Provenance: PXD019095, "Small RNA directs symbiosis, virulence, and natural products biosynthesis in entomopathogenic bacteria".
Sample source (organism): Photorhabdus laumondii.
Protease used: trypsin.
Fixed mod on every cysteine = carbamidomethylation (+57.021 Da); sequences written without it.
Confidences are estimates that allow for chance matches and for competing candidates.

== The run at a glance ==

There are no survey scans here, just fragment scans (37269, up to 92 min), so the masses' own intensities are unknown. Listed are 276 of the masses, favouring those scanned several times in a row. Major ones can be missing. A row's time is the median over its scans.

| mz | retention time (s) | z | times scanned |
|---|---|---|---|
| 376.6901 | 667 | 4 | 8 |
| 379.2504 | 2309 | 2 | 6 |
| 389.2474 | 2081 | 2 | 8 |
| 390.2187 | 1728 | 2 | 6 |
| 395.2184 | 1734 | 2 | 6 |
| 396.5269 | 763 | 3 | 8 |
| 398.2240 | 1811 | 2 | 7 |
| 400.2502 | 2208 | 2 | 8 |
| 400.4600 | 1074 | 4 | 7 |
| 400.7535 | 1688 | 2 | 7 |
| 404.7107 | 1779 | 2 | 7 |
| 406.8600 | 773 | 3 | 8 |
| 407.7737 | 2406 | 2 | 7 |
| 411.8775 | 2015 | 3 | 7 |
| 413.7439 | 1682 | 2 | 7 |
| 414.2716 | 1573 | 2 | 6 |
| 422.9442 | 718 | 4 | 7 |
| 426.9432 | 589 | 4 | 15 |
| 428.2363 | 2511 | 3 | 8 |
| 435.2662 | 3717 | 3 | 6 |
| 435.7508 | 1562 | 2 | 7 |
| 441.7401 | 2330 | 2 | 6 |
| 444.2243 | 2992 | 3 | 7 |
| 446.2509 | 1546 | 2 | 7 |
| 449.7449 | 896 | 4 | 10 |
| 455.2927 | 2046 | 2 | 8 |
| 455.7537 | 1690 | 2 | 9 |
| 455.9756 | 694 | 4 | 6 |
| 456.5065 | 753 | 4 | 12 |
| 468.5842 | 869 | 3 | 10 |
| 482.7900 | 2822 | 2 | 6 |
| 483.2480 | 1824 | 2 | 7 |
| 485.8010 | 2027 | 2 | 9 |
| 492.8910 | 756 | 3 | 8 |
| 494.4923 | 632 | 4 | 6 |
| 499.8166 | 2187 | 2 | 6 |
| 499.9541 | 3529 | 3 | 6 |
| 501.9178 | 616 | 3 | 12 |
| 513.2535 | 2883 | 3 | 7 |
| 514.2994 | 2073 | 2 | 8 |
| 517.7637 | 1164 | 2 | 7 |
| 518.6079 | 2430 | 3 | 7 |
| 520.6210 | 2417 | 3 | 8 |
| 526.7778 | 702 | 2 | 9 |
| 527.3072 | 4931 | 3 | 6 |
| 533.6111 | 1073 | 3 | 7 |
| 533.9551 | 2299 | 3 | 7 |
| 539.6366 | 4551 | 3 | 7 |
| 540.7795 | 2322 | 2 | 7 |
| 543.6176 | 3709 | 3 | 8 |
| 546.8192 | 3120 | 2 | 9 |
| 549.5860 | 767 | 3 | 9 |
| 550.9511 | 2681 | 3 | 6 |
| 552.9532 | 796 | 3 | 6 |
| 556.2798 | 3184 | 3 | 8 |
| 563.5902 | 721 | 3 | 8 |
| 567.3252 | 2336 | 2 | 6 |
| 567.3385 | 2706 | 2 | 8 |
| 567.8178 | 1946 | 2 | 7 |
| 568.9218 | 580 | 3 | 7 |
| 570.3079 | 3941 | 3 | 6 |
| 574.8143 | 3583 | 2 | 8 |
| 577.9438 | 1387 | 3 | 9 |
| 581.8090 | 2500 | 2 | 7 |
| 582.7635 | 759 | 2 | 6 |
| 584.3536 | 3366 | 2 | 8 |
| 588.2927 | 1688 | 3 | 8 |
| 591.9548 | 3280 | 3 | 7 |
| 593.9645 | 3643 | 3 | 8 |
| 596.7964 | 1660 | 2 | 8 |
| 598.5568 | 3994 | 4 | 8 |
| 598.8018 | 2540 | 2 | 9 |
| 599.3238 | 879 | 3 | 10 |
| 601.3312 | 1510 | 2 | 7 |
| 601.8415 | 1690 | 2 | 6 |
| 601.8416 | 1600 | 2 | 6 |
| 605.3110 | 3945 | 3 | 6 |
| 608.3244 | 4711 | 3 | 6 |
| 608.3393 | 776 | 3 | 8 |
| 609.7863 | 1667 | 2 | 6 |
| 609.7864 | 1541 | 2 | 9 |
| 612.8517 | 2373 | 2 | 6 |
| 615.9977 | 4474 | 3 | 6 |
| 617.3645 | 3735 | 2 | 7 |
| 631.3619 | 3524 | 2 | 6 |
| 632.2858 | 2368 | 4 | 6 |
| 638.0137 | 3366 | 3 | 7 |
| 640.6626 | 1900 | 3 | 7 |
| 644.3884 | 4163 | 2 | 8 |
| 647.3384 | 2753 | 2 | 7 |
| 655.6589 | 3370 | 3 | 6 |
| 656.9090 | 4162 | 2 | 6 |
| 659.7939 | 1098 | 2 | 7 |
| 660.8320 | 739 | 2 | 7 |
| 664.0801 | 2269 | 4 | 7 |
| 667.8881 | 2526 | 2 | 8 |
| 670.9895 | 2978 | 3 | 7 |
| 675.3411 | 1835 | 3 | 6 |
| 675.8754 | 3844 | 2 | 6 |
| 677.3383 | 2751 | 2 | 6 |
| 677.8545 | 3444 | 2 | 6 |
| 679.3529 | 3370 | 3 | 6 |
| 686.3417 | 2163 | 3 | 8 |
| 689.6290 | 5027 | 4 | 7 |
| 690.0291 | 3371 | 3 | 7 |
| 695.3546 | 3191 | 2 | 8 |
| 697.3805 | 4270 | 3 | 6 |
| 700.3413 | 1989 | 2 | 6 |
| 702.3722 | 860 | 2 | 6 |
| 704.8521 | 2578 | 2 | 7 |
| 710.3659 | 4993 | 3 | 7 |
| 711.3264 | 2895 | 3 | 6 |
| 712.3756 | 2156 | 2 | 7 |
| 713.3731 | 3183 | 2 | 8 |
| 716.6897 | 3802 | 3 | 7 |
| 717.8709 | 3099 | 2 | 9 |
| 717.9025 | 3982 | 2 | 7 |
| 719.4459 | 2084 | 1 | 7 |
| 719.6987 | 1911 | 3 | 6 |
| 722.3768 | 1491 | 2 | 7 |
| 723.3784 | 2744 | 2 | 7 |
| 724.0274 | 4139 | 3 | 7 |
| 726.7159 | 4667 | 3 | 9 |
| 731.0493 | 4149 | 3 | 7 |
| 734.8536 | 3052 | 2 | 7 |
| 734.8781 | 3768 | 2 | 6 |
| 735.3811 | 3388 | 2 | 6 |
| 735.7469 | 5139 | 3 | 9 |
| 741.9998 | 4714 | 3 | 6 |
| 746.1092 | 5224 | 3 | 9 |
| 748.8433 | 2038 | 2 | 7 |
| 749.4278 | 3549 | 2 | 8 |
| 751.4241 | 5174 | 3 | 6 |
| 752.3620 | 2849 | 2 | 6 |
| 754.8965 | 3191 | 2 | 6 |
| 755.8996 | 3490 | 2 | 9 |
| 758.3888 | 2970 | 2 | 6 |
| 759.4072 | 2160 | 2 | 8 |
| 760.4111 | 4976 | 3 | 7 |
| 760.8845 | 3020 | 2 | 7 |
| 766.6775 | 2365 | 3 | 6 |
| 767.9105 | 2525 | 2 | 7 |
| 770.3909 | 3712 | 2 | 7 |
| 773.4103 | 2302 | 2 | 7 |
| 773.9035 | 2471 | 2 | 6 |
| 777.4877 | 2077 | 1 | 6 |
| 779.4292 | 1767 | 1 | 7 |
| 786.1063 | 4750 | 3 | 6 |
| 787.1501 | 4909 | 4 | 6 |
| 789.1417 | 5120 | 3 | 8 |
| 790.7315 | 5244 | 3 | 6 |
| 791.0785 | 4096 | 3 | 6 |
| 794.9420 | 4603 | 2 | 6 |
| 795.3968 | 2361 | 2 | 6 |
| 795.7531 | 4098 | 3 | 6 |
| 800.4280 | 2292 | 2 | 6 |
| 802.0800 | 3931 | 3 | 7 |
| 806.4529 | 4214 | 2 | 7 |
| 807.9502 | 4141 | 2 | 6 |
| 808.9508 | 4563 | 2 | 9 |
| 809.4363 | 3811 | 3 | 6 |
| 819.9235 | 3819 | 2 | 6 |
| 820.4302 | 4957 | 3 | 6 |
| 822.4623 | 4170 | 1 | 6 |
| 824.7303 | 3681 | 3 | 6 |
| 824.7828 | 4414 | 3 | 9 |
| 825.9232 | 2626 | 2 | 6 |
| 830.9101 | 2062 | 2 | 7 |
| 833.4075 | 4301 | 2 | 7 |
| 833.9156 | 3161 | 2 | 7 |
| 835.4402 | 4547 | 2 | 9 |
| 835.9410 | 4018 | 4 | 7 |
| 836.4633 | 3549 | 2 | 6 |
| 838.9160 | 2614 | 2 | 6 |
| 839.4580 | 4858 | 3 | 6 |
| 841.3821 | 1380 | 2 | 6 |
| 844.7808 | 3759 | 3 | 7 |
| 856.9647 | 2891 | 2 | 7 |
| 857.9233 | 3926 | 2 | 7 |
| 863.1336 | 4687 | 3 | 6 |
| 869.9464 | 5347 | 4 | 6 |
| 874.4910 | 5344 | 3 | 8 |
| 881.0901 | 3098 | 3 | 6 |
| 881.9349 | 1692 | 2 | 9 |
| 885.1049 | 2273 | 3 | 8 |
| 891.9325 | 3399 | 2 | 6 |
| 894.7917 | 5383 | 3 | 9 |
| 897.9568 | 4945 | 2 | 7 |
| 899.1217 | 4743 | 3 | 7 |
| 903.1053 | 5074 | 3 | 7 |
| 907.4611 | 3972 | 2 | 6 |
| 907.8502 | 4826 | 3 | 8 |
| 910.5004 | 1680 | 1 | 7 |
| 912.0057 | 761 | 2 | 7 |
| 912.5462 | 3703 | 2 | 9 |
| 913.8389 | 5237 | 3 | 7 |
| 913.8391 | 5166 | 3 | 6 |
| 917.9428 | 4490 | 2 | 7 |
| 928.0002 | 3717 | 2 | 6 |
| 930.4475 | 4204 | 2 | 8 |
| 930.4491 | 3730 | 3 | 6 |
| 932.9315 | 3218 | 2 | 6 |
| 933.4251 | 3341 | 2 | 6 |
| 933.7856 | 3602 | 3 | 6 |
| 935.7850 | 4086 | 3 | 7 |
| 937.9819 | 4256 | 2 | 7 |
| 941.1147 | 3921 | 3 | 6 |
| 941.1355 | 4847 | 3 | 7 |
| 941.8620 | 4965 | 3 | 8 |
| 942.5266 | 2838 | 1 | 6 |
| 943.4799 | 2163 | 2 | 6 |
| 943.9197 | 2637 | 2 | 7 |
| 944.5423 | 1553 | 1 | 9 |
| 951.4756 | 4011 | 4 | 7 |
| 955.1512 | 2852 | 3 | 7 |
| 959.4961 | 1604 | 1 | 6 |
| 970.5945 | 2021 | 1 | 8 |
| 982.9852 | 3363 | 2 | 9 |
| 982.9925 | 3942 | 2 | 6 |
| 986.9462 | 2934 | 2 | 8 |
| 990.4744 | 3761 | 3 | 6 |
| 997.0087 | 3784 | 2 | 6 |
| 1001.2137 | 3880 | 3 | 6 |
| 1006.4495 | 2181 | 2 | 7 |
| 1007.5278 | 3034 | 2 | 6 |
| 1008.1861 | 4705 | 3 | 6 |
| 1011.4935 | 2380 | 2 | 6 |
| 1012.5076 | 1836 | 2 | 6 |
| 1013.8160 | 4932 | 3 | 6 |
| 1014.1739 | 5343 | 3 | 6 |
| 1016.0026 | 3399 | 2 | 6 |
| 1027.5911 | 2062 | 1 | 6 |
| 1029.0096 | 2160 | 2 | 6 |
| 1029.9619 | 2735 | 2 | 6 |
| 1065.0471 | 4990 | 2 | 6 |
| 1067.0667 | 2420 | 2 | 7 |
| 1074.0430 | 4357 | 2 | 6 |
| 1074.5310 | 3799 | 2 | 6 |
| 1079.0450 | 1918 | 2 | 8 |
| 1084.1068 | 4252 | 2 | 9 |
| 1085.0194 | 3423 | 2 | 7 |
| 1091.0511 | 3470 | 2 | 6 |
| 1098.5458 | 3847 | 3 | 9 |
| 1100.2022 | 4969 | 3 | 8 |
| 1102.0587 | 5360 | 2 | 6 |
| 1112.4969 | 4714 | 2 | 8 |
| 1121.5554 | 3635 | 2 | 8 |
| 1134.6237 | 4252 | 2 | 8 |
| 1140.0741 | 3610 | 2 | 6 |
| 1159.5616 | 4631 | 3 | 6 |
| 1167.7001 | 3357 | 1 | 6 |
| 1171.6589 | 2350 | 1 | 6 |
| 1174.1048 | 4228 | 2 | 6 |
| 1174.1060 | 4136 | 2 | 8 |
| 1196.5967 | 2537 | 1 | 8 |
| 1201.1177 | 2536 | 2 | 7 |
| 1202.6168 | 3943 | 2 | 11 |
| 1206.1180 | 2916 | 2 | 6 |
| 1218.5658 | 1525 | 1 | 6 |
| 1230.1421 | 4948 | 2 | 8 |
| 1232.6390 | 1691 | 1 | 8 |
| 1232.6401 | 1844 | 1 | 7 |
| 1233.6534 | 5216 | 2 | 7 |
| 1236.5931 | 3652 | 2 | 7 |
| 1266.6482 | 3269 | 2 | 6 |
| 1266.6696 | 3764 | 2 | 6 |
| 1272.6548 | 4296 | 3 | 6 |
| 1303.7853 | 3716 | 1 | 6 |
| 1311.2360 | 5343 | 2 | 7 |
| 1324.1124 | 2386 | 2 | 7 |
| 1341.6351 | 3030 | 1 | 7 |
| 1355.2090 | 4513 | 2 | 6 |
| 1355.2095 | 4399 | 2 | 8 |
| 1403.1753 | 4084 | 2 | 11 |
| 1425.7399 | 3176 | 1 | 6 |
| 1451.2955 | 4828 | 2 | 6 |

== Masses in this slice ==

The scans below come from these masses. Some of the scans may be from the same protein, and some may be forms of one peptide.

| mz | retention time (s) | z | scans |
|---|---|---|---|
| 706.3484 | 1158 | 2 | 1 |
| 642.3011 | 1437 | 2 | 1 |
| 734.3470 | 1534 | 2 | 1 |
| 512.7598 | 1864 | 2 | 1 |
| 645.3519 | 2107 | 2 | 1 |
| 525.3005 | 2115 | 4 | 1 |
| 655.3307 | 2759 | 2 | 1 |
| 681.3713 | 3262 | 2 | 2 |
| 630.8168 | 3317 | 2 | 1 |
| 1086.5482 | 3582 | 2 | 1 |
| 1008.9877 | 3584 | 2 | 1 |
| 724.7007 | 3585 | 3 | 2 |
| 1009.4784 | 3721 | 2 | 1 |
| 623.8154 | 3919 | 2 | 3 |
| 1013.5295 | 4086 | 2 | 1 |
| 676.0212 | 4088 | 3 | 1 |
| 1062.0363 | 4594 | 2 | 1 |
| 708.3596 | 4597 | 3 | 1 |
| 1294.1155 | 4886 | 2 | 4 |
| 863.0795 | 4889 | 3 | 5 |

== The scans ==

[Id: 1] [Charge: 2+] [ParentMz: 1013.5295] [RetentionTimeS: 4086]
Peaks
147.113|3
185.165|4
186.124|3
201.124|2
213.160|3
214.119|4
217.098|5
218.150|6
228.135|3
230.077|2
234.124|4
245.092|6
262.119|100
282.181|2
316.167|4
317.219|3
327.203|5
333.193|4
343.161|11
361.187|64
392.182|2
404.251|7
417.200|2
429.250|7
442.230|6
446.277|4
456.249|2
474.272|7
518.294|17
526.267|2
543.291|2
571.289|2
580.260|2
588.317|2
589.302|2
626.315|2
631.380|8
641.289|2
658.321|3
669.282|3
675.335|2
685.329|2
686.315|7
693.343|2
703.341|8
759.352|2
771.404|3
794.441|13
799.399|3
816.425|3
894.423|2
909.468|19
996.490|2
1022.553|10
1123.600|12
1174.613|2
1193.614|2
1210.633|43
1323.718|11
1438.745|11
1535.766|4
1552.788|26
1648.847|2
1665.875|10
Interpretation: FNVINDISTIDYINSVAK
P(correct): 99%
Annotated peaks: b2 at 262.12, b3 at 361.19, y11 at 1210.63, y14 at 1552.79, y8 at 909.47, y5 at 518.29, y7 at 794.44, y10 at 1123.60, y12 at 1323.72, internal-IND at 343.16, y13 at 1438.75, y15 at 1665.88, y9 at 1022.55, b6 at 703.34, y6 at 631.38, b4 at 474.27, b6-NH3 at 686.32, y4 at 404.25, b2-NH3 at 245.09, y2 at 218.15, internal-VIND at 442.23, internal-NVI at 327.20, a4 at 446.28, a3 at 333.19, internal-NV at 214.12, a2 at 234.12, y14-NH3 at 1535.77, internal-VI-CO at 185.17, b7-NH3 at 799.40, internal-VI at 213.16, internal-NV-CO at 186.12, y3 at 317.22, b7 at 816.43, internal-IN at 228.14, y1 at 147.11, internal-ND at 230.08, y2-NH3 at 201.12, b5-NH3 at 571.29, y11-NH3 at 1193.61, internal-INDI at 456.25, internal-DIST at 417.20, b5 at 588.32, internal-IDY at 392.18, b6-H2O at 685.33, y15-NH3 at 1648.85

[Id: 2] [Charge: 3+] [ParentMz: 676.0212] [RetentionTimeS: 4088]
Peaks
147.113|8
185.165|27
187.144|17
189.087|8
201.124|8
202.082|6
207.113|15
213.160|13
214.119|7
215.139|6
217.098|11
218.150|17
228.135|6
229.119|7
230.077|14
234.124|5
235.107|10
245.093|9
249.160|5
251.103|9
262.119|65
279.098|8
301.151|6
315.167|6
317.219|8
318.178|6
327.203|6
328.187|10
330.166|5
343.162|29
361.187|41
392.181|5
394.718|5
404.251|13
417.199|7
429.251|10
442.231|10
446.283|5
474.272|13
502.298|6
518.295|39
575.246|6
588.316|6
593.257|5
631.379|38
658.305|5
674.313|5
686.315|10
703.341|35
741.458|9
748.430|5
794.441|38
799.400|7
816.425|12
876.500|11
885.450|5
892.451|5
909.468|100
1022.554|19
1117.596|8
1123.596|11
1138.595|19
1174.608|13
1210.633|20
Same neutral mass as scan 1, at another charge and at about the same time. Shared peaks include that scan's y4, y5, y6, y7, y8, y9, y10 and y11.
Interpretation: FNVINDISTIDYINSVAK
P(correct): 99%
Annotated peaks: y8 at 909.47, b2 at 262.12, b3 at 361.19, y5 at 518.30, y7 at 794.44, y6 at 631.38, b6 at 703.34, internal-IND at 343.16, internal-VI-CO at 185.17, y11 at 1210.63, y9 at 1022.55, y2 at 218.15, internal-TI-CO at 187.14, internal-ND at 230.08, b4 at 474.27, internal-VI at 213.16, y4 at 404.25, b7 at 816.43, y10 at 1123.60, b6-NH3 at 686.32, internal-VIND at 442.23, b2-NH3 at 245.09, internal-DY-CO at 251.10, y1 at 147.11, b10 at 1117.60, y2-NH3 at 201.12, internal-DY at 279.10, internal-ST at 189.09, y3 at 317.22, internal-NV at 214.12, b7-NH3 at 799.40, internal-DI at 229.12, internal-DIST at 417.20, internal-NVI at 327.20, internal-NSV at 301.15, internal-NS at 202.08, b5 at 588.32, internal-IN at 228.14, internal-TI at 215.14, internal-INS at 315.17, internal-IDY at 392.18, b8-H2O at 885.45, internal-TID at 330.17, a4 at 446.28, a2 at 234.12

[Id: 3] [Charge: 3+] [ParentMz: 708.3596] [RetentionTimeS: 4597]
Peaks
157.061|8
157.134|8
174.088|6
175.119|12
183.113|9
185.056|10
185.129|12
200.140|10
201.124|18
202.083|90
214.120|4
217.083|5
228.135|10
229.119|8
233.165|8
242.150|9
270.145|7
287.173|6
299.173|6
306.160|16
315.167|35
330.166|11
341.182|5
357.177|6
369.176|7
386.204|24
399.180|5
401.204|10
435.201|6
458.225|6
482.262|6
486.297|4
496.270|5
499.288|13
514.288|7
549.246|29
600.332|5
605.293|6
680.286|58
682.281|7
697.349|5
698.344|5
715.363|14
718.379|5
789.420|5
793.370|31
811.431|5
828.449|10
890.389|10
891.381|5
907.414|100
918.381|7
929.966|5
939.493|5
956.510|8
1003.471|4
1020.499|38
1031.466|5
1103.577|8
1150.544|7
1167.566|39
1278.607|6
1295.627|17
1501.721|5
Interpretation: SNIALTDIQFINLMNEMR
P(correct): 99%
Annotated peaks: y7 at 907.41, b2 at 202.08, y5 at 680.29, y9 at 1167.57, y8 at 1020.50, b3 at 315.17, y6 at 793.37, y4 at 549.25, b4 at 386.20, internal-DI-CO at 201.12, y10 at 1295.63, y2 at 306.16, b7 at 715.36, b5 at 499.29, y1 at 175.12, internal-IA at 185.13, internal-LTD at 330.17, y7-NH3 at 890.39, internal-NI at 228.14, internal-ALTD at 401.20, internal-NI-CO at 200.14, b2-NH3 at 185.06, b8 at 828.45, internal-IQ at 242.15, b9 at 956.51, internal-DI at 229.12, b10 at 1103.58, internal-IA-CO at 157.13, b4-NH3 at 369.18, y9-NH3 at 1150.54, a3 at 287.17, y3 at 435.20, internal-TDIQ at 458.23, b5-NH3 at 482.26, y10-NH3 at 1278.61, internal-DIQ at 357.18, a2 at 174.09, internal-NIA at 299.17, b7-H2O at 697.35, internal-TD at 217.08, y7-NH3 iso1 at 891.38, b6 at 600.33, y8-NH3 at 1003.47

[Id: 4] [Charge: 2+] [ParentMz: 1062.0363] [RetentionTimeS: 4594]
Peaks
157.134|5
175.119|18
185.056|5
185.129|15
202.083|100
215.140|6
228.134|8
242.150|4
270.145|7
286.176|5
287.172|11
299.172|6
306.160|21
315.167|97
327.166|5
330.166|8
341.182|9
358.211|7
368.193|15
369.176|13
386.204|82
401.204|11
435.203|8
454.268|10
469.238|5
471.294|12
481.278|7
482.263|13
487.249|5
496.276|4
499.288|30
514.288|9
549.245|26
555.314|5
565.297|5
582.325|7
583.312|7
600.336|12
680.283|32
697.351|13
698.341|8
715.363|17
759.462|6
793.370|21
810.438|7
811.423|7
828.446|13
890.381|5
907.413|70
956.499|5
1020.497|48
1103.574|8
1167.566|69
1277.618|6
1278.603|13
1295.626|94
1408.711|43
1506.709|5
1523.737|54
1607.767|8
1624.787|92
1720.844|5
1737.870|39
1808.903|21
Same neutral mass as scan 3, in a different charge state and at about the same time. Shared peaks include scan 3's y3, y4, y5, y6, y7, y8, y9 and y10.
Interpretation: SNIALTDIQFINLMNEMR
P(correct): 99%
Annotated peaks: b2 at 202.08, b3 at 315.17, y10 at 1295.63, y13 at 1624.79, b4 at 386.20, y7 at 907.41, y9 at 1167.57, y12 at 1523.74, y8 at 1020.50, y11 at 1408.71, y14 at 1737.87, y5 at 680.28, b5 at 499.29, y4 at 549.25, y15 at 1808.90, y2 at 306.16, y6 at 793.37, y1 at 175.12, b7 at 715.36, internal-IA at 185.13, b4-H2O at 368.19, b8 at 828.45, y10-NH3 at 1278.60, b4-NH3 at 369.18, b7-H2O at 697.35, b5-NH3 at 482.26, b6 at 600.34, a5 at 471.29, internal-ALTD at 401.20, a3 at 287.17, internal-LTD at 330.17, b7-NH3 at 698.34, internal-NI at 228.13, y3 at 435.20, b10 at 1103.57, y13-NH3 at 1607.77, b8-NH3 at 811.42, b6-NH3 at 583.31, b5-H2O at 481.28, b6-H2O at 582.33, b8-H2O at 810.44, a4 at 358.21, internal-NIA at 299.17, internal-LT at 215.14, y10-H2O at 1277.62, b9 at 956.50, y12-NH3 at 1506.71, internal-IA-CO at 157.13, y7-NH3 at 890.38, b2-NH3 at 185.06, y14-NH3 at 1720.84, internal-ALT at 286.18, internal-IQ at 242.15

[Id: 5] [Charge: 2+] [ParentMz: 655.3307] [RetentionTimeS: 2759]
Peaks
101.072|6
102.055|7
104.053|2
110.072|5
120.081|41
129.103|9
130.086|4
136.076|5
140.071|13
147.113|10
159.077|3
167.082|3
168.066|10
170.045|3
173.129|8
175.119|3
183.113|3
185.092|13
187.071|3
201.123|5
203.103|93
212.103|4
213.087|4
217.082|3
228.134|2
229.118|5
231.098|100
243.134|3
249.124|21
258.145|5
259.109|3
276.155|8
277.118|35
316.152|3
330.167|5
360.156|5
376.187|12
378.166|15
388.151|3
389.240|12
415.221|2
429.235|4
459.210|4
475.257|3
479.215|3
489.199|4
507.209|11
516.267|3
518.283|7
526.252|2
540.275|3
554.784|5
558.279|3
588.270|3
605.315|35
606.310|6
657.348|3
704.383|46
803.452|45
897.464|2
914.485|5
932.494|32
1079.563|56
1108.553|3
Interpretation: TEFEVVSELEK
P(correct): 99%
Annotated peaks: b2 at 231.10, a2 at 203.10, y9 at 1079.56, y6 at 704.38, y7 at 803.45, Imm-F at 120.08, y5 at 605.32, internal-EF at 277.12, y8 at 932.49, internal-EF-CO at 249.12, b3 at 378.17, y3 at 389.24, internal-FEV at 376.19, b4 at 507.21, y1 at 147.11, y1-H2O at 129.10, y2 at 276.16, Imm-E at 102.06, y4 at 518.28, y5 iso1 at 606.31, internal-EV-CO at 201.12, internal-EV at 229.12, y8-H2O at 914.49, y2-H2O at 258.15, internal-SEL at 330.17, b3-H2O at 360.16, internal-SELE at 459.21, b2-H2O at 213.09, y1-NH3 at 130.09, internal-VSEL at 429.24, b4-H2O at 489.20, internal-EF-H2O at 259.11, internal-VSE at 316.15, internal-FEVV at 475.26, internal-EL at 243.13, internal-SE at 217.08, b5-H2O at 588.27, a4 at 479.22, internal-EVVS at 415.22

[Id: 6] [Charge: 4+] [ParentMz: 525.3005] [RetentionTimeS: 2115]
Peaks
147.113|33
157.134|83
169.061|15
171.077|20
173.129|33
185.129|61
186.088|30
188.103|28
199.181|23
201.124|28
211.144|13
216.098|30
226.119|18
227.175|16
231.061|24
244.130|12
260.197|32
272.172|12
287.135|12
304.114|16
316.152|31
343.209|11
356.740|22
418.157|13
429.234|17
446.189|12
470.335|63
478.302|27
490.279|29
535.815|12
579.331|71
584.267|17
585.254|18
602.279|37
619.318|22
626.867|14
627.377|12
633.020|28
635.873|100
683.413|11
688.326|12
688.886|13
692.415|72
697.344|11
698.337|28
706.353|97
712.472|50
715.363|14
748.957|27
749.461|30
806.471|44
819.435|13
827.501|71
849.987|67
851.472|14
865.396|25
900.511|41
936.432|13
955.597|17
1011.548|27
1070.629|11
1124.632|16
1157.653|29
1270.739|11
Interpretation: IANTSDILLSDKN[Deamidated]NKPIIK
P(correct): 95%
Annotated peaks: y11²⁺ at 635.87, a2 at 157.13, y12²⁺ at 692.42, y7 at 827.50, y10²⁺ at 579.33, y15²⁺ at 849.99, y4 at 470.34, b2 at 185.13, y6 at 712.47, y14²⁺ at 806.47, y16²⁺ at 900.51, b6 at 602.28, y1 at 147.11, internal-LS-CO at 173.13, y2 at 260.20, internal-SDI at 316.15, internal-AN at 186.09, internal-NT at 216.10, y13²⁺ iso1 at 749.46, y10 at 1157.65, internal-LS at 201.12, internal-NT-CO at 188.10, b7-NH3 at 698.34, y8²⁺ at 478.30, y13²⁺ at 748.96, internal-IL-CO at 199.18, y6²⁺ at 356.74, b6-NH3 at 585.25, internal-SDIL at 429.23, y8 at 955.60, b6-H2O at 584.27, internal-TSD at 304.11, internal-IL at 227.18, b7 at 715.36, y11-H2O²⁺ at 626.87, internal-NTSD at 418.16, internal-PI at 211.14, internal-ANT at 287.14, internal-SDKN[Deamidated] at 446.19, y9²⁺ at 535.82, internal-DK at 244.13, y11-H2O²⁺ iso1 at 627.38, y9 at 1070.63, y12-H2O²⁺ at 683.41, y11 at 1270.74

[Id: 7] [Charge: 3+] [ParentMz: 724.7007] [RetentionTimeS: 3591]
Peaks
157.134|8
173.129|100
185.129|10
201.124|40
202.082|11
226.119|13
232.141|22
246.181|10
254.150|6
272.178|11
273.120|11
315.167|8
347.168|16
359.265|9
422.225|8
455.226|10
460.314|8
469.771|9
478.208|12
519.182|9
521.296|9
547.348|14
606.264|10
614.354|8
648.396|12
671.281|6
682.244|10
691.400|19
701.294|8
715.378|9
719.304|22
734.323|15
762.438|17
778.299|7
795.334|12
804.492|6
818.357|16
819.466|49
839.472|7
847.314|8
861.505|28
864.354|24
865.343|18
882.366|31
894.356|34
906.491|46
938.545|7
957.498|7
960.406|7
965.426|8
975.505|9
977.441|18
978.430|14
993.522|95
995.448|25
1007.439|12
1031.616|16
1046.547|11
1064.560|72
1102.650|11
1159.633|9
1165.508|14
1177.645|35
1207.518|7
Interpretation: TVNSAMDYILASSGNTSTLVK
P(correct): 99%
Annotated peaks: a2 at 173.13, y10 at 993.52, y11 at 1064.56, y8 at 819.47, y9 at 906.49, b2 at 201.12, y12 at 1177.65, b8 at 882.37, b9 at 995.45, b8-H2O at 864.35, b7 at 719.30, b9-H2O at 977.44, b8-NH3 at 865.34, y7 at 762.44, b9-NH3 at 978.43, y5 at 547.35, y6 at 648.40, internal-NSA at 273.12, y11-H2O at 1046.55, internal-NS at 202.08, y2 at 246.18, internal-LA at 185.13, b5-H2O at 455.23, y10-H2O at 975.51, y12-H2O at 1159.63, y3 at 359.27, b3 at 315.17, y4 at 460.31, b7-H2O at 701.29, internal-LA-CO at 157.13

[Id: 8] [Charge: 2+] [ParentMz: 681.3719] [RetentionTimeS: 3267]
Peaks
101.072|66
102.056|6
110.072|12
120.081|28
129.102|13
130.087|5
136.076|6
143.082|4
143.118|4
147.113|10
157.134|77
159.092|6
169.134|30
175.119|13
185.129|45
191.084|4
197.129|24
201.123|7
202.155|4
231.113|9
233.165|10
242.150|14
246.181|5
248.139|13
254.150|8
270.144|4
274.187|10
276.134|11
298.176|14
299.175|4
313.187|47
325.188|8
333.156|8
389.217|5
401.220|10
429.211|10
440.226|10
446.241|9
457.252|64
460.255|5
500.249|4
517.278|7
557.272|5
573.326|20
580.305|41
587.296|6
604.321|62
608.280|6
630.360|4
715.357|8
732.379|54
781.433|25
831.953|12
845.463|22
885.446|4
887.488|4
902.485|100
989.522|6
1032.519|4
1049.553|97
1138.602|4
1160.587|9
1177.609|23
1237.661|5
Interpretation: AIQFGLQFPNAR
P(correct): 99%
Annotated peaks: y8 at 902.49, y9 at 1049.55, a2 at 157.13, Imm-Q at 101.07, y4 at 457.25, y5 at 604.32, y6 at 732.38, b3 at 313.19, b2 at 185.13, Imm-F at 120.08, y10 at 1177.61, y7 at 845.46, internal-IQ at 242.15, internal-QF-CO at 248.14, y1 at 175.12, internal-QF at 276.13, y4-NH3 at 440.23, y10-NH3 at 1160.59, internal-IQFG at 446.24, y6-NH3 at 715.36, internal-QFG at 333.16, b5 at 517.28, y5-NH3 at 587.30, internal-IQF at 389.22, b4 at 460.26, internal-GLQ at 299.18, y9-NH3 at 1032.52, b6 at 630.36, b5-NH3 at 500.25

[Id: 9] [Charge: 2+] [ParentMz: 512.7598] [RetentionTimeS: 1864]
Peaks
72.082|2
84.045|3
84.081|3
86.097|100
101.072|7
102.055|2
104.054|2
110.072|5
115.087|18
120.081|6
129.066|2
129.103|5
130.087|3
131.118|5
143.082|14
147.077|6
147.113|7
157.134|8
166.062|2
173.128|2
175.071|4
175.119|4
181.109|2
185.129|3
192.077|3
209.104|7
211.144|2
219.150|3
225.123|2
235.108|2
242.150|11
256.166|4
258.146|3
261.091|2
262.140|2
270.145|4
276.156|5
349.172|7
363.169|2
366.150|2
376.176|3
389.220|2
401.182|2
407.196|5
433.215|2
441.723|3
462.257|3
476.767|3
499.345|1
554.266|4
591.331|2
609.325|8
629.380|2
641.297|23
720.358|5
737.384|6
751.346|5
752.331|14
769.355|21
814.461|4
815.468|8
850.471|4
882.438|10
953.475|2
Interpretation: AAIQSFMEK
P(correct): 99%
Annotated peaks: Imm-L/I at 86.10, y5 at 641.30, y6 at 769.36, a2 at 115.09, b2 at 143.08, y6-NH3 at 752.33, internal-IQ at 242.15, y7 at 882.44, internal-AI-CO at 157.13, Imm-Q at 101.07, y1 at 147.11, Imm-F at 120.08, y1-H2O at 129.10, y2 at 276.16, y3 at 407.20, y6-H2O at 751.35, y4 at 554.27, b3 at 256.17, Imm-E-H2O at 84.05, y2-H2O at 258.15, y6-H2O²⁺ at 376.18, y1-NH3 at 130.09, internal-AI at 185.13, y7²⁺ at 441.72, Imm-K-NH3 at 84.08, internal-QSF at 363.17, y8 at 953.48, internal-ME at 261.09, y7-NH3²⁺ at 433.22, Imm-E at 102.06, internal-SFM at 366.15, internal-SF at 235.11, Imm-M at 104.05
Another precursor seems to contribute: SSLQFISDK (2+), giving b2 at 175.07, y2 at 262.14, y3 at 349.17, y4 at 462.26, y5 at 609.33, y6 at 737.38, y7 at 850.47

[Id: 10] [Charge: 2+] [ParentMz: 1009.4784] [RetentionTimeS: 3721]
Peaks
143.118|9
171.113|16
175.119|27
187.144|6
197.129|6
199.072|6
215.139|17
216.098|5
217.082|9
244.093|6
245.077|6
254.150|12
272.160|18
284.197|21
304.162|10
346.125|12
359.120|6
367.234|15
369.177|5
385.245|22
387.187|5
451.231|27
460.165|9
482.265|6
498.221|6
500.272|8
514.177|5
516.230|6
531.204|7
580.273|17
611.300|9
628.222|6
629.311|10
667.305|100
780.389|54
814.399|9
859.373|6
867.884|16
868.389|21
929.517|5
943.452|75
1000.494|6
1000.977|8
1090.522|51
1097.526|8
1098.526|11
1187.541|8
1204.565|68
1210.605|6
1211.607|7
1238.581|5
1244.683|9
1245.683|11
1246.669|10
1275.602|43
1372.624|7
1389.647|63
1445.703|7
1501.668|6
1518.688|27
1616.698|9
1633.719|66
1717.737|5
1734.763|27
Interpretation: LGITN[Deamidated]ENANFYISEFER
P(correct): 99%
Annotated peaks: y5 at 667.31, y7 at 943.45, y9 at 1204.57, y13 at 1633.72, y11 at 1389.65, y6 at 780.39, y8 at 1090.52, y10 at 1275.60, y1 at 175.12, y12 at 1518.69, y14 at 1734.76, y3 at 451.23, b4 at 385.25, y14²⁺ iso1 at 868.39, b3 at 284.20, internal-GIT at 272.16, y4 at 580.27, internal-IT at 215.14, y14²⁺ at 867.88, b2 at 171.11, b4-H2O at 367.23, internal-GIT-H2O at 254.15, internal-TN[Deamidated]E at 346.13, b6 at 629.31, y2 at 304.16, internal-TN[Deamidated] at 217.08, b6-H2O at 611.30, a2 at 143.12, y13-NH3 at 1616.70, b8 at 814.40, internal-TN[Deamidated]EN at 460.17, y9-NH3 at 1187.54, b5 at 500.27, y11-NH3 at 1372.62, internal-N[Deamidated]E at 245.08, internal-TN[Deamidated]-H2O at 199.07, y14-NH3²⁺ at 859.37, b5-H2O at 482.27, internal-IT-H2O at 197.13, internal-EN at 244.09, internal-IT-CO at 187.14, y12-NH3 at 1501.67, internal-N[Deamidated]EN at 359.12, internal-EN-CO at 216.10, y14-NH3 at 1717.74, internal-GITN[Deamidated] at 387.19, b11 at 1238.58

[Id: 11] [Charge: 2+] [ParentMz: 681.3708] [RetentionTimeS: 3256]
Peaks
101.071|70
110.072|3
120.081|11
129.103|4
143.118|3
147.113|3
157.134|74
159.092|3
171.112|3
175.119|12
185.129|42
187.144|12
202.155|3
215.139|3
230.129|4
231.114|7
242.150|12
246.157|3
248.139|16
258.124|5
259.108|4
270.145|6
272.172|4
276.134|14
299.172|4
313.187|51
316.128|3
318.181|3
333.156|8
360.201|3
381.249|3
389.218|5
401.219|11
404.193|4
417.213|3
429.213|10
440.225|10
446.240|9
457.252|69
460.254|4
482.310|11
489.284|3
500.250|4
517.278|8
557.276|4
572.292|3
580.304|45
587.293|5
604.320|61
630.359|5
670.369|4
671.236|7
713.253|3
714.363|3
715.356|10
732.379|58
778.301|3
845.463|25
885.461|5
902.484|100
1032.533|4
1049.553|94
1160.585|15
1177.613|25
The same precursor as scan 8 and at about the same time. The peaks in common include scan 8's y1, y4, y5, y6, y7, y8, y9 and y10.
Interpretation: AIQFGLQFPNAR
P(correct): 99%
Annotated peaks: y8 at 902.48, y9 at 1049.55, a2 at 157.13, Imm-Q at 101.07, y4 at 457.25, y5 at 604.32, y6 at 732.38, b3 at 313.19, b2 at 185.13, y10 at 1177.61, y7 at 845.46, internal-QF-CO at 248.14, y10-NH3 at 1160.59, internal-QF at 276.13, internal-IQ at 242.15, y1 at 175.12, Imm-F at 120.08, y4-NH3 at 440.23, y6-NH3 at 715.36, internal-IQFG at 446.24, internal-QFG at 333.16, b5 at 517.28, y5-NH3 at 587.29, y8-NH3 at 885.46, internal-IQF at 389.22, b6 at 630.36, b4 at 460.25, b5-NH3 at 500.25, y9-NH3 at 1032.53, internal-GLQ at 299.17, internal-GL-CO at 143.12, y2 at 246.16, y3 at 360.20, a5 at 489.28, internal-FGL at 318.18, internal-GL at 171.11

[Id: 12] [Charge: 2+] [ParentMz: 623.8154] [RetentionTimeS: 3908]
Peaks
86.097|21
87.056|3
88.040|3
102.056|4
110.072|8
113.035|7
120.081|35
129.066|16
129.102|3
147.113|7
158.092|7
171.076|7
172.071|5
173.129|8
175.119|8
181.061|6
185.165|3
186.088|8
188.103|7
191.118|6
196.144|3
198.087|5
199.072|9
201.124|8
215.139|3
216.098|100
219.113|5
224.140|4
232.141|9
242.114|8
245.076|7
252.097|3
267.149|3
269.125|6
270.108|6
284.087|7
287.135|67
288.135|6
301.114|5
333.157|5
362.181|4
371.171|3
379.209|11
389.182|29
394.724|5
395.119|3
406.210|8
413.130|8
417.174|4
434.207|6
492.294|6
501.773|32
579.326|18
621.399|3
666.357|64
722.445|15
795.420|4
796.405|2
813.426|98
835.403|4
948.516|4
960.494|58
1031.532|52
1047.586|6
Interpretation: TNAFFSSLFGR
P(correct): 99%
Annotated peaks: b2 at 216.10, y7 at 813.43, b3 at 287.14, y6 at 666.36, y8 at 960.49, y9 at 1031.53, Imm-F at 120.08, Imm-L/I at 86.10, y5 at 579.33, y3 at 379.21, b2-NH3 at 199.07, y2 at 232.14, y1 at 175.12, internal-NA at 186.09, internal-SL at 201.12, internal-SL-CO at 173.13, a4 at 406.21, a2 at 188.10, y1-NH3 at 158.09, b3-NH3 at 270.11, internal-AF-CO at 191.12, y4 at 492.29, b3-H2O at 269.13, b4 at 434.21, b3 iso1 at 288.14, internal-AF at 219.11, b2-H2O at 198.09, internal-NAF at 333.16, b4-NH3 at 417.17, y3-NH3 at 362.18, y7-H2O at 795.42, Imm-N at 87.06, y7-NH3 at 796.41

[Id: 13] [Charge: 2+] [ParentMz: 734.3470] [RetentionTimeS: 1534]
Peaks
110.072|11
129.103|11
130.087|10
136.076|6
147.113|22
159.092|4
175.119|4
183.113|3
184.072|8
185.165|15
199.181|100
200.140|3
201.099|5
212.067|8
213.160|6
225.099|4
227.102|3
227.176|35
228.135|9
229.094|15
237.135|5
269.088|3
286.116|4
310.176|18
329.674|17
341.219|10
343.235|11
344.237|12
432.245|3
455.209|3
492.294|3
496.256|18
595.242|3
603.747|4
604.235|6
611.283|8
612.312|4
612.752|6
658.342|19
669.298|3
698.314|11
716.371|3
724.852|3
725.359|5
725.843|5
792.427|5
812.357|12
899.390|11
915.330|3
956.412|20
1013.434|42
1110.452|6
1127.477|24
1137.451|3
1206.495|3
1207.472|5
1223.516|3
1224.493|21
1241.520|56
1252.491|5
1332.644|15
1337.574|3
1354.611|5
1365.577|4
Interpretation: IINNGGSNSDWYK
P(correct): 99%
Annotated peaks: a2 at 199.18, y11 at 1241.52, y9 at 1013.43, b2 at 227.18, y10 at 1127.48, y1 at 147.11, y11-NH3 at 1224.49, y8 at 956.41, y2 at 310.18, y3 at 496.26, internal-NN at 229.09, y6 at 812.36, y7 at 899.39, y5 at 698.31, y1-H2O at 129.10, b3 at 341.22, y1-NH3 at 130.09, internal-IN at 228.14, y4 at 611.28, y10-NH3 at 1110.45, Imm-Y at 136.08, y11-NH3²⁺ at 612.75, internal-NN-CO at 201.10, y12 at 1354.61, Imm-W at 159.09, internal-NNG at 286.12, y12-NH3²⁺ at 669.30, y11-H2O at 1223.52, y12-NH3 at 1337.57, internal-IN-CO at 200.14

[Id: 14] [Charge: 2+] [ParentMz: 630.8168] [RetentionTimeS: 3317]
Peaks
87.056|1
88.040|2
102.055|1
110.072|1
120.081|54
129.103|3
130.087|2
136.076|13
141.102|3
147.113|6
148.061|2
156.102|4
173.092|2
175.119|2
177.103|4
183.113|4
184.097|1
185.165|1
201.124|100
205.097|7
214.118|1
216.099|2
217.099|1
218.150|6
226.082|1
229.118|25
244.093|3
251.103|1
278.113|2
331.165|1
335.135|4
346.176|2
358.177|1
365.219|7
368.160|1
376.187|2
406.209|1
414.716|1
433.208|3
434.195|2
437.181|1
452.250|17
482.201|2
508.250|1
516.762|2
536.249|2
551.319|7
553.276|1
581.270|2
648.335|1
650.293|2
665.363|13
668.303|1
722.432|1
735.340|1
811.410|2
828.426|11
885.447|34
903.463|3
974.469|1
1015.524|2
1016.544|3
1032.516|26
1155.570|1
Interpretation: DIFGYNVSFAK
P(correct): 99%
Annotated peaks: a2 at 201.12, Imm-F at 120.08, y8 at 885.45, y9 at 1032.52, b2 at 229.12, y4 at 452.25, Imm-Y at 136.08, y6 at 665.36, y7 at 828.43, y3 at 365.22, y5 at 551.32, internal-FG at 205.10, y2 at 218.15, y1 at 147.11, internal-FG-CO at 177.10, internal-GYN at 335.14, y1-H2O at 129.10, b4 at 433.21, internal-YN at 278.11, internal-FGYN at 482.20, a1 at 88.04, y1-NH3 at 130.09, y9²⁺ at 516.76, b3 at 376.19, internal-NV at 214.12, internal-FGY at 368.16, y7²⁺ at 414.72, y6-NH3 at 648.34, Imm-N at 87.06, b3-H2O at 358.18, y9-NH3²⁺ at 508.25

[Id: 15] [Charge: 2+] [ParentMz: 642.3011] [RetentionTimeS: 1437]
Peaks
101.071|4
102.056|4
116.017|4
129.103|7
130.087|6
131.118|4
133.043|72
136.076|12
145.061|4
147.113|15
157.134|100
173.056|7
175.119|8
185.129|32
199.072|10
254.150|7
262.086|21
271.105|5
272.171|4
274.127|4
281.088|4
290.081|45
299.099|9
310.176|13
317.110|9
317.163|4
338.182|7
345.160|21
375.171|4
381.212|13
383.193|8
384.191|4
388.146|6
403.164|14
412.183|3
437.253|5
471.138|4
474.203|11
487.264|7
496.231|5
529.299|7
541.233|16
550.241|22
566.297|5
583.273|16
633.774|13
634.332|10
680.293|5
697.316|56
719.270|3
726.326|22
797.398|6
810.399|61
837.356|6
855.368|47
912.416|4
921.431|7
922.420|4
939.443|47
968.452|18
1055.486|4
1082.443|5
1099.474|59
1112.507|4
Interpretation: ALCEINSDAYK
P(correct): 99%
Annotated peaks: a2 at 157.13, Imm-C(cam) at 133.04, y7 at 810.40, y9 at 1099.47, y6 at 697.32, y8 at 939.44, internal-CE at 290.08, b2 at 185.13, y9²⁺ at 550.24, b3 at 345.16, internal-CE-CO at 262.09, y5 at 583.27, y9-H2O²⁺ at 541.23, y1 at 147.11, internal-LCE at 403.16, y3 at 381.21, y2 at 310.18, Imm-Y at 136.08, b4 at 474.20, internal-NSD-H2O at 299.10, internal-NSD at 317.11, y1-H2O at 129.10, y8-H2O at 921.43, internal-NSDA at 388.15, y1-NH3 at 130.09, y6-NH3 at 680.29, y9-NH3 at 1082.44, internal-LC at 274.13, Imm-E at 102.06, a3 at 317.16, y8-NH3 at 922.42
Another precursor seems to contribute: QDEDYFSQPR (2+), giving y1 at 175.12, y2 at 272.17, y4 at 487.26, y5 at 634.33, y6 at 797.40, y7 at 912.42

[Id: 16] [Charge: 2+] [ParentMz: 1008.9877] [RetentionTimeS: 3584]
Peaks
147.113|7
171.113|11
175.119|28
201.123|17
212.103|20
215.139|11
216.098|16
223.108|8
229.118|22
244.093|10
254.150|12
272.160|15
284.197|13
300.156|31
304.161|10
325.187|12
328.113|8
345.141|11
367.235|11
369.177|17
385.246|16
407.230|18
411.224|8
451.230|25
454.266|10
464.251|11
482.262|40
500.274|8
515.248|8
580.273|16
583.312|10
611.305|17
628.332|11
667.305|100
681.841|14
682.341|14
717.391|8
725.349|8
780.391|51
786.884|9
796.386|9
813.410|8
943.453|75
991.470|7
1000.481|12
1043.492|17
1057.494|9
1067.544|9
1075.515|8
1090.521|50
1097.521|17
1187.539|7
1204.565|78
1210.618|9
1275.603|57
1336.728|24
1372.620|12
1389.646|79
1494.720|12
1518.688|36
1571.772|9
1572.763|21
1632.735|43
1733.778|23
Relative to scan 10, this peptide measures about 0.98 Da lighter. Shared peaks include scan 10's y5, y6, y7, y8, y9, y10, y11 and y12. Shifted by that mass: scan 10's b6 to 628.33, b8 to 813.41, y13 to 1632.74, y14 to 1733.78.
Interpretation: LGITNENANFYISEFER
P(correct): 99%
Annotated peaks: y5 at 667.31, y11 at 1389.65, y9 at 1204.57, y7 at 943.45, y10 at 1275.60, y6 at 780.39, y8 at 1090.52, y13 at 1632.74, b5-NH3 at 482.26, y12 at 1518.69, y1 at 175.12, y3 at 451.23, y14 at 1733.78, internal-IS at 201.12, b6-NH3 at 611.31, b4 at 385.25, y4 at 580.27, internal-TN at 216.10, internal-GIT at 272.16, b3 at 284.20, y11-NH3 at 1372.62, internal-GIT-H2O at 254.15, precursor-NH3²⁺ at 1000.48, internal-TNE at 345.14, b4-H2O at 367.24, internal-IT at 215.14, b6 at 628.33, b2 at 171.11, y2 at 304.16, internal-NE at 244.09, b8-NH3 at 796.39, b10-NH3 at 1057.49, b7-NH3 at 725.35, b8 at 813.41, y9-NH3 at 1187.54
Another precursor seems to contribute: DLALSIPNIPDDSVPVGKDENDNLEVSR (3+), giving b2 at 229.12, b3 at 300.16, b5 at 500.27, y6 at 717.39, y9 at 1075.52, y14 at 1571.77

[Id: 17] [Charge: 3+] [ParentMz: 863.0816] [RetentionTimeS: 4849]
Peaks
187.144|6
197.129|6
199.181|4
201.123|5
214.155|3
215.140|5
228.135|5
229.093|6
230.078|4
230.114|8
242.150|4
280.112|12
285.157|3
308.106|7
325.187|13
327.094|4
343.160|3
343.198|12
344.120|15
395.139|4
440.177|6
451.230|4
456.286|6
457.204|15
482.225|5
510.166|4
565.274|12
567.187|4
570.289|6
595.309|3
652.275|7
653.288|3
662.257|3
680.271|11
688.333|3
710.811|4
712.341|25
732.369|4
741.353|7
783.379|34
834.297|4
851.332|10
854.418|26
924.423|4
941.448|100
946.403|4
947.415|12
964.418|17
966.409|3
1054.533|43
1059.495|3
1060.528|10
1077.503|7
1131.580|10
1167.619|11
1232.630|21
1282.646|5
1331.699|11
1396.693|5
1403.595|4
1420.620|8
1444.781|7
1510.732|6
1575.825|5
Interpretation: CFSDGIGNILNNDLISAAFNFER
P(correct): 99%
Annotated peaks: y8 at 941.45, y9 at 1054.53, y6 at 783.38, y7 at 854.42, y5 at 712.34, b9 at 964.42, internal-LNND at 457.20, internal-NND at 344.12, y4 at 565.27, a2 at 280.11, b6 at 680.27, y10 at 1167.62, b8 at 851.33, internal-SAA at 230.11, b13 at 1420.62, b10 at 1077.50, a6 at 652.28, b2 at 308.11, y13 at 1510.73, internal-NN at 229.09, internal-NI at 228.14, y11 at 1282.65, y12 at 1396.69, internal-IS at 201.12, b9-H2O at 946.40, b5 at 567.19, b3 at 395.14, b4 at 510.17, y8-NH3 at 924.42, internal-ND at 230.08, b13-NH3 at 1403.60, y3 at 451.23, internal-NDL at 343.16, a6 iso1 at 653.29, b6-H2O at 662.26, internal-IGN at 285.16, b10-H2O at 1059.50
Another precursor seems to contribute: ITQLLNESLMLVTALNTHIGYDK (3+), giving b2 at 215.14, b3 at 343.20, b4 at 456.29, y4 at 482.23, y5 at 595.31, y6 at 732.37, y10 at 1131.58, y11 at 1232.63, y12 at 1331.70, y13 at 1444.78, y14 at 1575.83

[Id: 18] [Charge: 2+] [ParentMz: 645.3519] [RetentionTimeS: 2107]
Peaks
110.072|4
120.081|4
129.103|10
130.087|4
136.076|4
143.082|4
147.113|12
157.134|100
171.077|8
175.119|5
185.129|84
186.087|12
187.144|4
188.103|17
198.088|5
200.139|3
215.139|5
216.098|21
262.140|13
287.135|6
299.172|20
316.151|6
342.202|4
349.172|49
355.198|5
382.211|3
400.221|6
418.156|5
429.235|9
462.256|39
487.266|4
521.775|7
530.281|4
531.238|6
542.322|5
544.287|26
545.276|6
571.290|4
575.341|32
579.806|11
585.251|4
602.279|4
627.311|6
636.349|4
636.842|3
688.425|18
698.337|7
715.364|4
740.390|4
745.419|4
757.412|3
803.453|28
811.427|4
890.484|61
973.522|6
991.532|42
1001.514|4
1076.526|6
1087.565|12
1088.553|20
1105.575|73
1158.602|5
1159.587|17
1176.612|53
Relative to scan 6, this peptide measures about 808.48 Da lighter. The peaks in common include scan 6's b2, b6, b7 and y1. Moved by the same mass: that scan's y9 to 262.14 (y2 here), y10 to 349.17 (y3 here), y11 to 462.26 (y4 here).
Interpretation: IANTSDILLSDK
P(correct): 99%
Annotated peaks: a2 at 157.13, b2 at 185.13, y10 at 1105.58, y8 at 890.48, y11 at 1176.61, y3 at 349.17, y9 at 991.53, y4 at 462.26, y5 at 575.34, y7 at 803.45, y10-H2O²⁺ at 544.29, internal-NT at 216.10, b3 at 299.17, y10-NH3 at 1088.55, y6 at 688.43, internal-NT-CO at 188.10, y11-NH3 at 1159.59, y2 at 262.14, y10-H2O at 1087.57, y1 at 147.11, internal-AN at 186.09, y11-H2O²⁺ at 579.81, y1-H2O at 129.10, internal-SDIL at 429.24, b7-NH3 at 698.34, b4 at 400.22, internal-SDI at 316.15, y9-H2O at 973.52, internal-ANT at 287.14, internal-NTSD at 418.16, y11-H2O at 1158.60, internal-NT-H2O at 198.09, b7 at 715.36, b6 at 602.28, y1-NH3 at 130.09, b8-NH3 at 811.43, internal-DIL at 342.20, precursor-H2O²⁺ at 636.35, b6-NH3 at 585.25, precursor-NH3²⁺ at 636.84, b4-H2O at 382.21

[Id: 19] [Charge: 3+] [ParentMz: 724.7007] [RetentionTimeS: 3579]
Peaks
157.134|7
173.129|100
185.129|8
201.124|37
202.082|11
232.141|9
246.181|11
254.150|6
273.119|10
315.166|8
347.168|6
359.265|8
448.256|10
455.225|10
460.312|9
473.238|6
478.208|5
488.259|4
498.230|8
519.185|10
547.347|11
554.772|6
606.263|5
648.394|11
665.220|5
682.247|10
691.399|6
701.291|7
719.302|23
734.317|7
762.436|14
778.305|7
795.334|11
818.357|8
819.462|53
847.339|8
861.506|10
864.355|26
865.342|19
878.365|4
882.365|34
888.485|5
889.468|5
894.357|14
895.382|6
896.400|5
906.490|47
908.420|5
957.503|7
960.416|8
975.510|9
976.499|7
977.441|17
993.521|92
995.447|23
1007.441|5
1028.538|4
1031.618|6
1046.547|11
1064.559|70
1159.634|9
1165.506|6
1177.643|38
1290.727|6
The same precursor as scan 7 and at about the same time. The peaks in common include that scan's y5, y6, y7, y8, y9, y10, y11 and y12.
Interpretation: TVNSAMDYILASSGNTSTLVK
P(correct): 99%
Annotated peaks: a2 at 173.13, y10 at 993.52, y11 at 1064.56, y8 at 819.46, y9 at 906.49, y12 at 1177.64, b2 at 201.12, b8 at 882.37, b8-H2O at 864.36, b9 at 995.45, b7 at 719.30, b8-NH3 at 865.34, b9-H2O at 977.44, y7 at 762.44, y6 at 648.39, y11-H2O at 1046.55, y5 at 547.35, y2 at 246.18, internal-NS at 202.08, internal-NSA at 273.12, b5-H2O at 455.23, y4 at 460.31, y10-H2O at 975.51, y12-H2O at 1159.63, internal-LA at 185.13, b3 at 315.17, y3 at 359.27, internal-LA-CO at 157.13, y10-NH3 at 976.50, b7-H2O at 701.29, y13 at 1290.73, b5 at 473.24, y9-H2O at 888.49, y9-NH3 at 889.47, y10-H2O²⁺ at 488.26

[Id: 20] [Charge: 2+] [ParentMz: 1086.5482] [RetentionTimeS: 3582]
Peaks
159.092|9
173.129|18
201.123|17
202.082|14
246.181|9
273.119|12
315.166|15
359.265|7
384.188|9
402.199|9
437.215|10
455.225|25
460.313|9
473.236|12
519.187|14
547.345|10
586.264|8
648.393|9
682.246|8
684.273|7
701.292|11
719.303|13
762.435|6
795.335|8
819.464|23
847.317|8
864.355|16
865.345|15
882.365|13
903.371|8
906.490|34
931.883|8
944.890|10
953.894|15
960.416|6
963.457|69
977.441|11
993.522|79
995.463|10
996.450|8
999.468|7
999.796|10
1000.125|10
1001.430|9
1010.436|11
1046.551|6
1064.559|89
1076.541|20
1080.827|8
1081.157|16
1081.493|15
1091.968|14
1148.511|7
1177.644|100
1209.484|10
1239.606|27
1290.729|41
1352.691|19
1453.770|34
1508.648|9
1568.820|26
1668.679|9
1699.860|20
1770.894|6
Same neutral mass as scan 7, at another charge and at about the same time. The peaks in common include scan 7's y5, y6, y7, y8, y9, y10, y11 and y12.
Interpretation: TVNSAMDYILASSGNTSTLVK
P(correct): 99%
Annotated peaks: y12 at 1177.64, y11 at 1064.56, y10 at 993.52, y13 at 1290.73, y9 at 906.49, y15 at 1568.82, b5-H2O at 455.23, y8 at 819.46, y16 at 1699.86, a2 at 173.13, b2 at 201.12, b8-H2O at 864.36, b8-NH3 at 865.35, b3 at 315.17, internal-NS at 202.08, b7 at 719.30, b8 at 882.37, b5 at 473.24, internal-NSA at 273.12, b9-H2O at 977.44, b7-H2O at 701.29, y5 at 547.35, y6 at 648.39, y4 at 460.31, b4-H2O at 384.19, y2 at 246.18, b4 at 402.20, b6-H2O at 586.26, y3 at 359.27, y7 at 762.44, y17 at 1770.89, y11-H2O at 1046.55

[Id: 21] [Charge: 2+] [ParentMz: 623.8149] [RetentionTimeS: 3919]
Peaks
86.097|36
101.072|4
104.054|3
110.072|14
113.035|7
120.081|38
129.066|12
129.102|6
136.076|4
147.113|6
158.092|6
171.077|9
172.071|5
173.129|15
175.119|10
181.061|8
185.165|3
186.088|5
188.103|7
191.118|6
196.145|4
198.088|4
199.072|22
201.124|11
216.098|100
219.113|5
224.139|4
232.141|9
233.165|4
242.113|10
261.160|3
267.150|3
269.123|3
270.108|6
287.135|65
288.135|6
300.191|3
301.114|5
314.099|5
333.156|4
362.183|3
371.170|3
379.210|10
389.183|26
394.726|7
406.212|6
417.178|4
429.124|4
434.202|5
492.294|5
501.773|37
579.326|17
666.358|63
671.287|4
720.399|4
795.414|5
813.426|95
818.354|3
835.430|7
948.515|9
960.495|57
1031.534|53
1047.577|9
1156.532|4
The same precursor as scan 12 and at about the same time. Shared peaks include scan 12's y2, y3, y4, y5, y6, y7, y8 and y9.
Interpretation: TNAFFSSLFGR
P(correct): 99%
Annotated peaks: b2 at 216.10, y7 at 813.43, b3 at 287.14, y6 at 666.36, y8 at 960.50, y9 at 1031.53, Imm-F at 120.08, Imm-L/I at 86.10, b2-NH3 at 199.07, y5 at 579.33, internal-SL-CO at 173.13, internal-SL at 201.12, y1 at 175.12, y3 at 379.21, y2 at 232.14, a2 at 188.10, b3-NH3 at 270.11, b3 iso1 at 288.14, y1-NH3 at 158.09, internal-AF-CO at 191.12, a4 at 406.21, internal-NA at 186.09, y4 at 492.29, b4 at 434.20, y7-H2O at 795.41, internal-AF at 219.11, internal-NAF at 333.16, b4-NH3 at 417.18, b2-H2O at 198.09, internal-LF-CO at 233.17, y3-NH3 at 362.18, b3-H2O at 269.12, internal-LF at 261.16

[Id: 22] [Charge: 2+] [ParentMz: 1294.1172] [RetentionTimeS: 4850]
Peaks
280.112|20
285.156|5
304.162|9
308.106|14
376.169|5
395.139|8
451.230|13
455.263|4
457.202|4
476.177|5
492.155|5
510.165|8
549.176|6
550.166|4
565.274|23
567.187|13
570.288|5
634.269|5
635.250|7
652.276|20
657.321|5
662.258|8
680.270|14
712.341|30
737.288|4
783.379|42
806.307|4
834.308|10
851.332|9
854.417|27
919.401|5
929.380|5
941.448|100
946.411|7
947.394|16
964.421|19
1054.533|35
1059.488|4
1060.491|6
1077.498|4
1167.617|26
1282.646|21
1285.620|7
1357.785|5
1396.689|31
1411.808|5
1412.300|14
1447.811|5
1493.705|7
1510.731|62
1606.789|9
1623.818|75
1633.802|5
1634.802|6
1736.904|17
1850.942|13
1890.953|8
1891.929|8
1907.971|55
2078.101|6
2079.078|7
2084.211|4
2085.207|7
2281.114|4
Same neutral mass as scan 17, in a different charge state and at about the same time. Shared peaks include scan 17's y6, y7, y8, y9, y10, y11, y12 and y13.
Interpretation: CFSDGIGNILNNDLISAAFNFER
P(correct): 99%
Annotated peaks: y8 at 941.45, y14 at 1623.82, y13 at 1510.73, y17 at 1907.97, y6 at 783.38, y9 at 1054.53, y12 at 1396.69, y5 at 712.34, y7 at 854.42, y10 at 1167.62, y4 at 565.27, y11 at 1282.65, a6 at 652.28, a2 at 280.11, b9 at 964.42, y15 at 1736.90, b9-NH3 at 947.39, b2 at 308.11, b6 at 680.27, b5 at 567.19, y3 at 451.23, y16 at 1850.94, b8-NH3 at 834.31, b8 at 851.33, y14-NH3 at 1606.79, y2 at 304.16, b3 at 395.14, b4 at 510.17, b6-H2O at 662.26, y13-NH3 at 1493.71, b9-H2O at 946.41, b5-H2O at 549.18, internal-IGN at 285.16, b4-H2O at 492.16, internal-NILN at 455.26, b10-H2O at 1059.49, b10 at 1077.50, internal-LNND at 457.20, b7 at 737.29

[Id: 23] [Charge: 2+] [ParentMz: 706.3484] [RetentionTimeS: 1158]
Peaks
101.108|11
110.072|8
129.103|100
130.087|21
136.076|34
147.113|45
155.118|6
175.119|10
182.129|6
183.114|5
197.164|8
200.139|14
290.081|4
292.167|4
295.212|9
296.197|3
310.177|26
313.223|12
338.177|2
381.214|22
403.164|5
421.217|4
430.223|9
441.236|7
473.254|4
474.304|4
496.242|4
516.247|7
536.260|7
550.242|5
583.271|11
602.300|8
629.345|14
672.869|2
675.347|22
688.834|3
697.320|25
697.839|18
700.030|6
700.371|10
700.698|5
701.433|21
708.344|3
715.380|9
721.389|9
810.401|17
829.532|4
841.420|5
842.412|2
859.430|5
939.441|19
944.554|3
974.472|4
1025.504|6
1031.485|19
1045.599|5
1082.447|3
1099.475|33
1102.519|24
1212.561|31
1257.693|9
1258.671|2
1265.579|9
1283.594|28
Against scan 15, the neutral mass is about 128.09 Da heavier. Recurring here: that scan's y2, y3, y5, y6, y7, y8, y9 and y9²⁺. Shifted by that mass: scan 15's b2 to 313.22 (b3 here), b3 to 473.25 (b4 here), b4 to 602.30 (b5 here).
Interpretation: KALCEINSDAYK
P(correct): 99%
Annotated peaks: y1-H2O at 129.10, y1 at 147.11, Imm-Y at 136.08, y9 at 1099.48, y10 at 1212.56, y11 at 1283.59, y2 at 310.18, y6 at 697.32, b10 at 1102.52, y3 at 381.21, y1-NH3 at 130.09, y8 at 939.44, b9 at 1031.49, precursor-NH3²⁺ at 697.84, y7 at 810.40, b2 at 200.14, b3 at 313.22, a1 at 101.11, y5 at 583.27, b3-H2O at 295.21, b11 at 1265.58, b6 at 715.38, b5 at 602.30, b9²⁺ at 516.25, b2-H2O at 182.13, b2-NH3 at 183.11, internal-LCE at 403.16, y9²⁺ at 550.24, y2-H2O at 292.17, y4 at 496.24, internal-CE at 290.08, b4 at 473.25, y9-NH3 at 1082.45, b3-NH3 at 296.20

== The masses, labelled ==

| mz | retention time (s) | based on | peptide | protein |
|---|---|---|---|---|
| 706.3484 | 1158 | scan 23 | KALCEINSDAYK | Uncharacterized protein (A0A6L9JNA3) |
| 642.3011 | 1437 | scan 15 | ALCEINSDAYK | Uncharacterized protein (A0A6L9JNA3) |
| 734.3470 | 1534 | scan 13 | IINNGGSNSDWYK | Uncharacterized protein (A0A6L9JNA3) |
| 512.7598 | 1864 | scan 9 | AAIQSFMEK | Uncharacterized protein (A0A6L9JP38) |
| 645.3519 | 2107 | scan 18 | IANTSDILLSDK | Uncharacterized protein (A0A6L9JNA3) |
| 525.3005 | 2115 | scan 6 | IANTSDILLSDKN[Deamidated]NKPIIK | Uncharacterized protein (A0A6L9JNA3) |
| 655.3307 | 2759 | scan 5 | TEFEVVSELEK | Uncharacterized protein (A0A6L9JNA3) |
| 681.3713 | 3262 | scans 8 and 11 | AIQFGLQFPNAR | Uncharacterized protein (A0A6L9JP38) |
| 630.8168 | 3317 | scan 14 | DIFGYNVSFAK | Uncharacterized protein (A0A6L9JNA3) |
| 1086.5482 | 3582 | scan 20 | TVNSAMDYILASSGNTSTLVK | Uncharacterized protein (A0A6L9JNA3) |
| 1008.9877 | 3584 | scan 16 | LGITNENANFYISEFER | Uncharacterized protein (A0A6L9JNA3) |
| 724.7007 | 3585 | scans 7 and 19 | TVNSAMDYILASSGNTSTLVK | Uncharacterized protein (A0A6L9JNA3) |
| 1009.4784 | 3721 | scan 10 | LGITN[Deamidated]ENANFYISEFER | Uncharacterized protein (A0A6L9JNA3) |
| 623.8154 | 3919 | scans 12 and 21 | TNAFFSSLFGR | Uncharacterized protein (A0A6L9JP38) |
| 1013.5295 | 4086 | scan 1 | FNVINDISTIDYINSVAK | Uncharacterized protein (A0A6L9JNA3) |
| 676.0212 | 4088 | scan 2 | FNVINDISTIDYINSVAK | Uncharacterized protein (A0A6L9JNA3) |
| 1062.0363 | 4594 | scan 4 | SNIALTDIQFINLMNEMR | Uncharacterized protein (A0A6L9JP38) |
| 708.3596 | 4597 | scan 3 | SNIALTDIQFINLMNEMR | Uncharacterized protein (A0A6L9JP38) |
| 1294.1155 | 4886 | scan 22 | CFSDGIGNILNNDLISAAFNFER | Uncharacterized protein (A0A6L9JNA3) |
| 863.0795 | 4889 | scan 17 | CFSDGIGNILNNDLISAAFNFER | Uncharacterized protein (A0A6L9JNA3) |

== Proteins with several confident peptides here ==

- Scans 1, 2, 5, 6, 7, 10, 13, 14, 15, 16, 17, 18, 19, 20, 22 and 23: 11 peptides of Uncharacterized protein (GPY51_03190, A0A6L9JNA3). These scans cover residues 85-97, 143-186, 213-230, 243-253, 256-274, 293-304 and 314-341 of its 347 residues.
- Scans 3, 4, 8, 9, 11, 12 and 21: 4 peptides of Uncharacterized protein (GPY51_06400, A0A6L9JP38). These scans cover residues 2-19 and 137-168 of its 206 residues.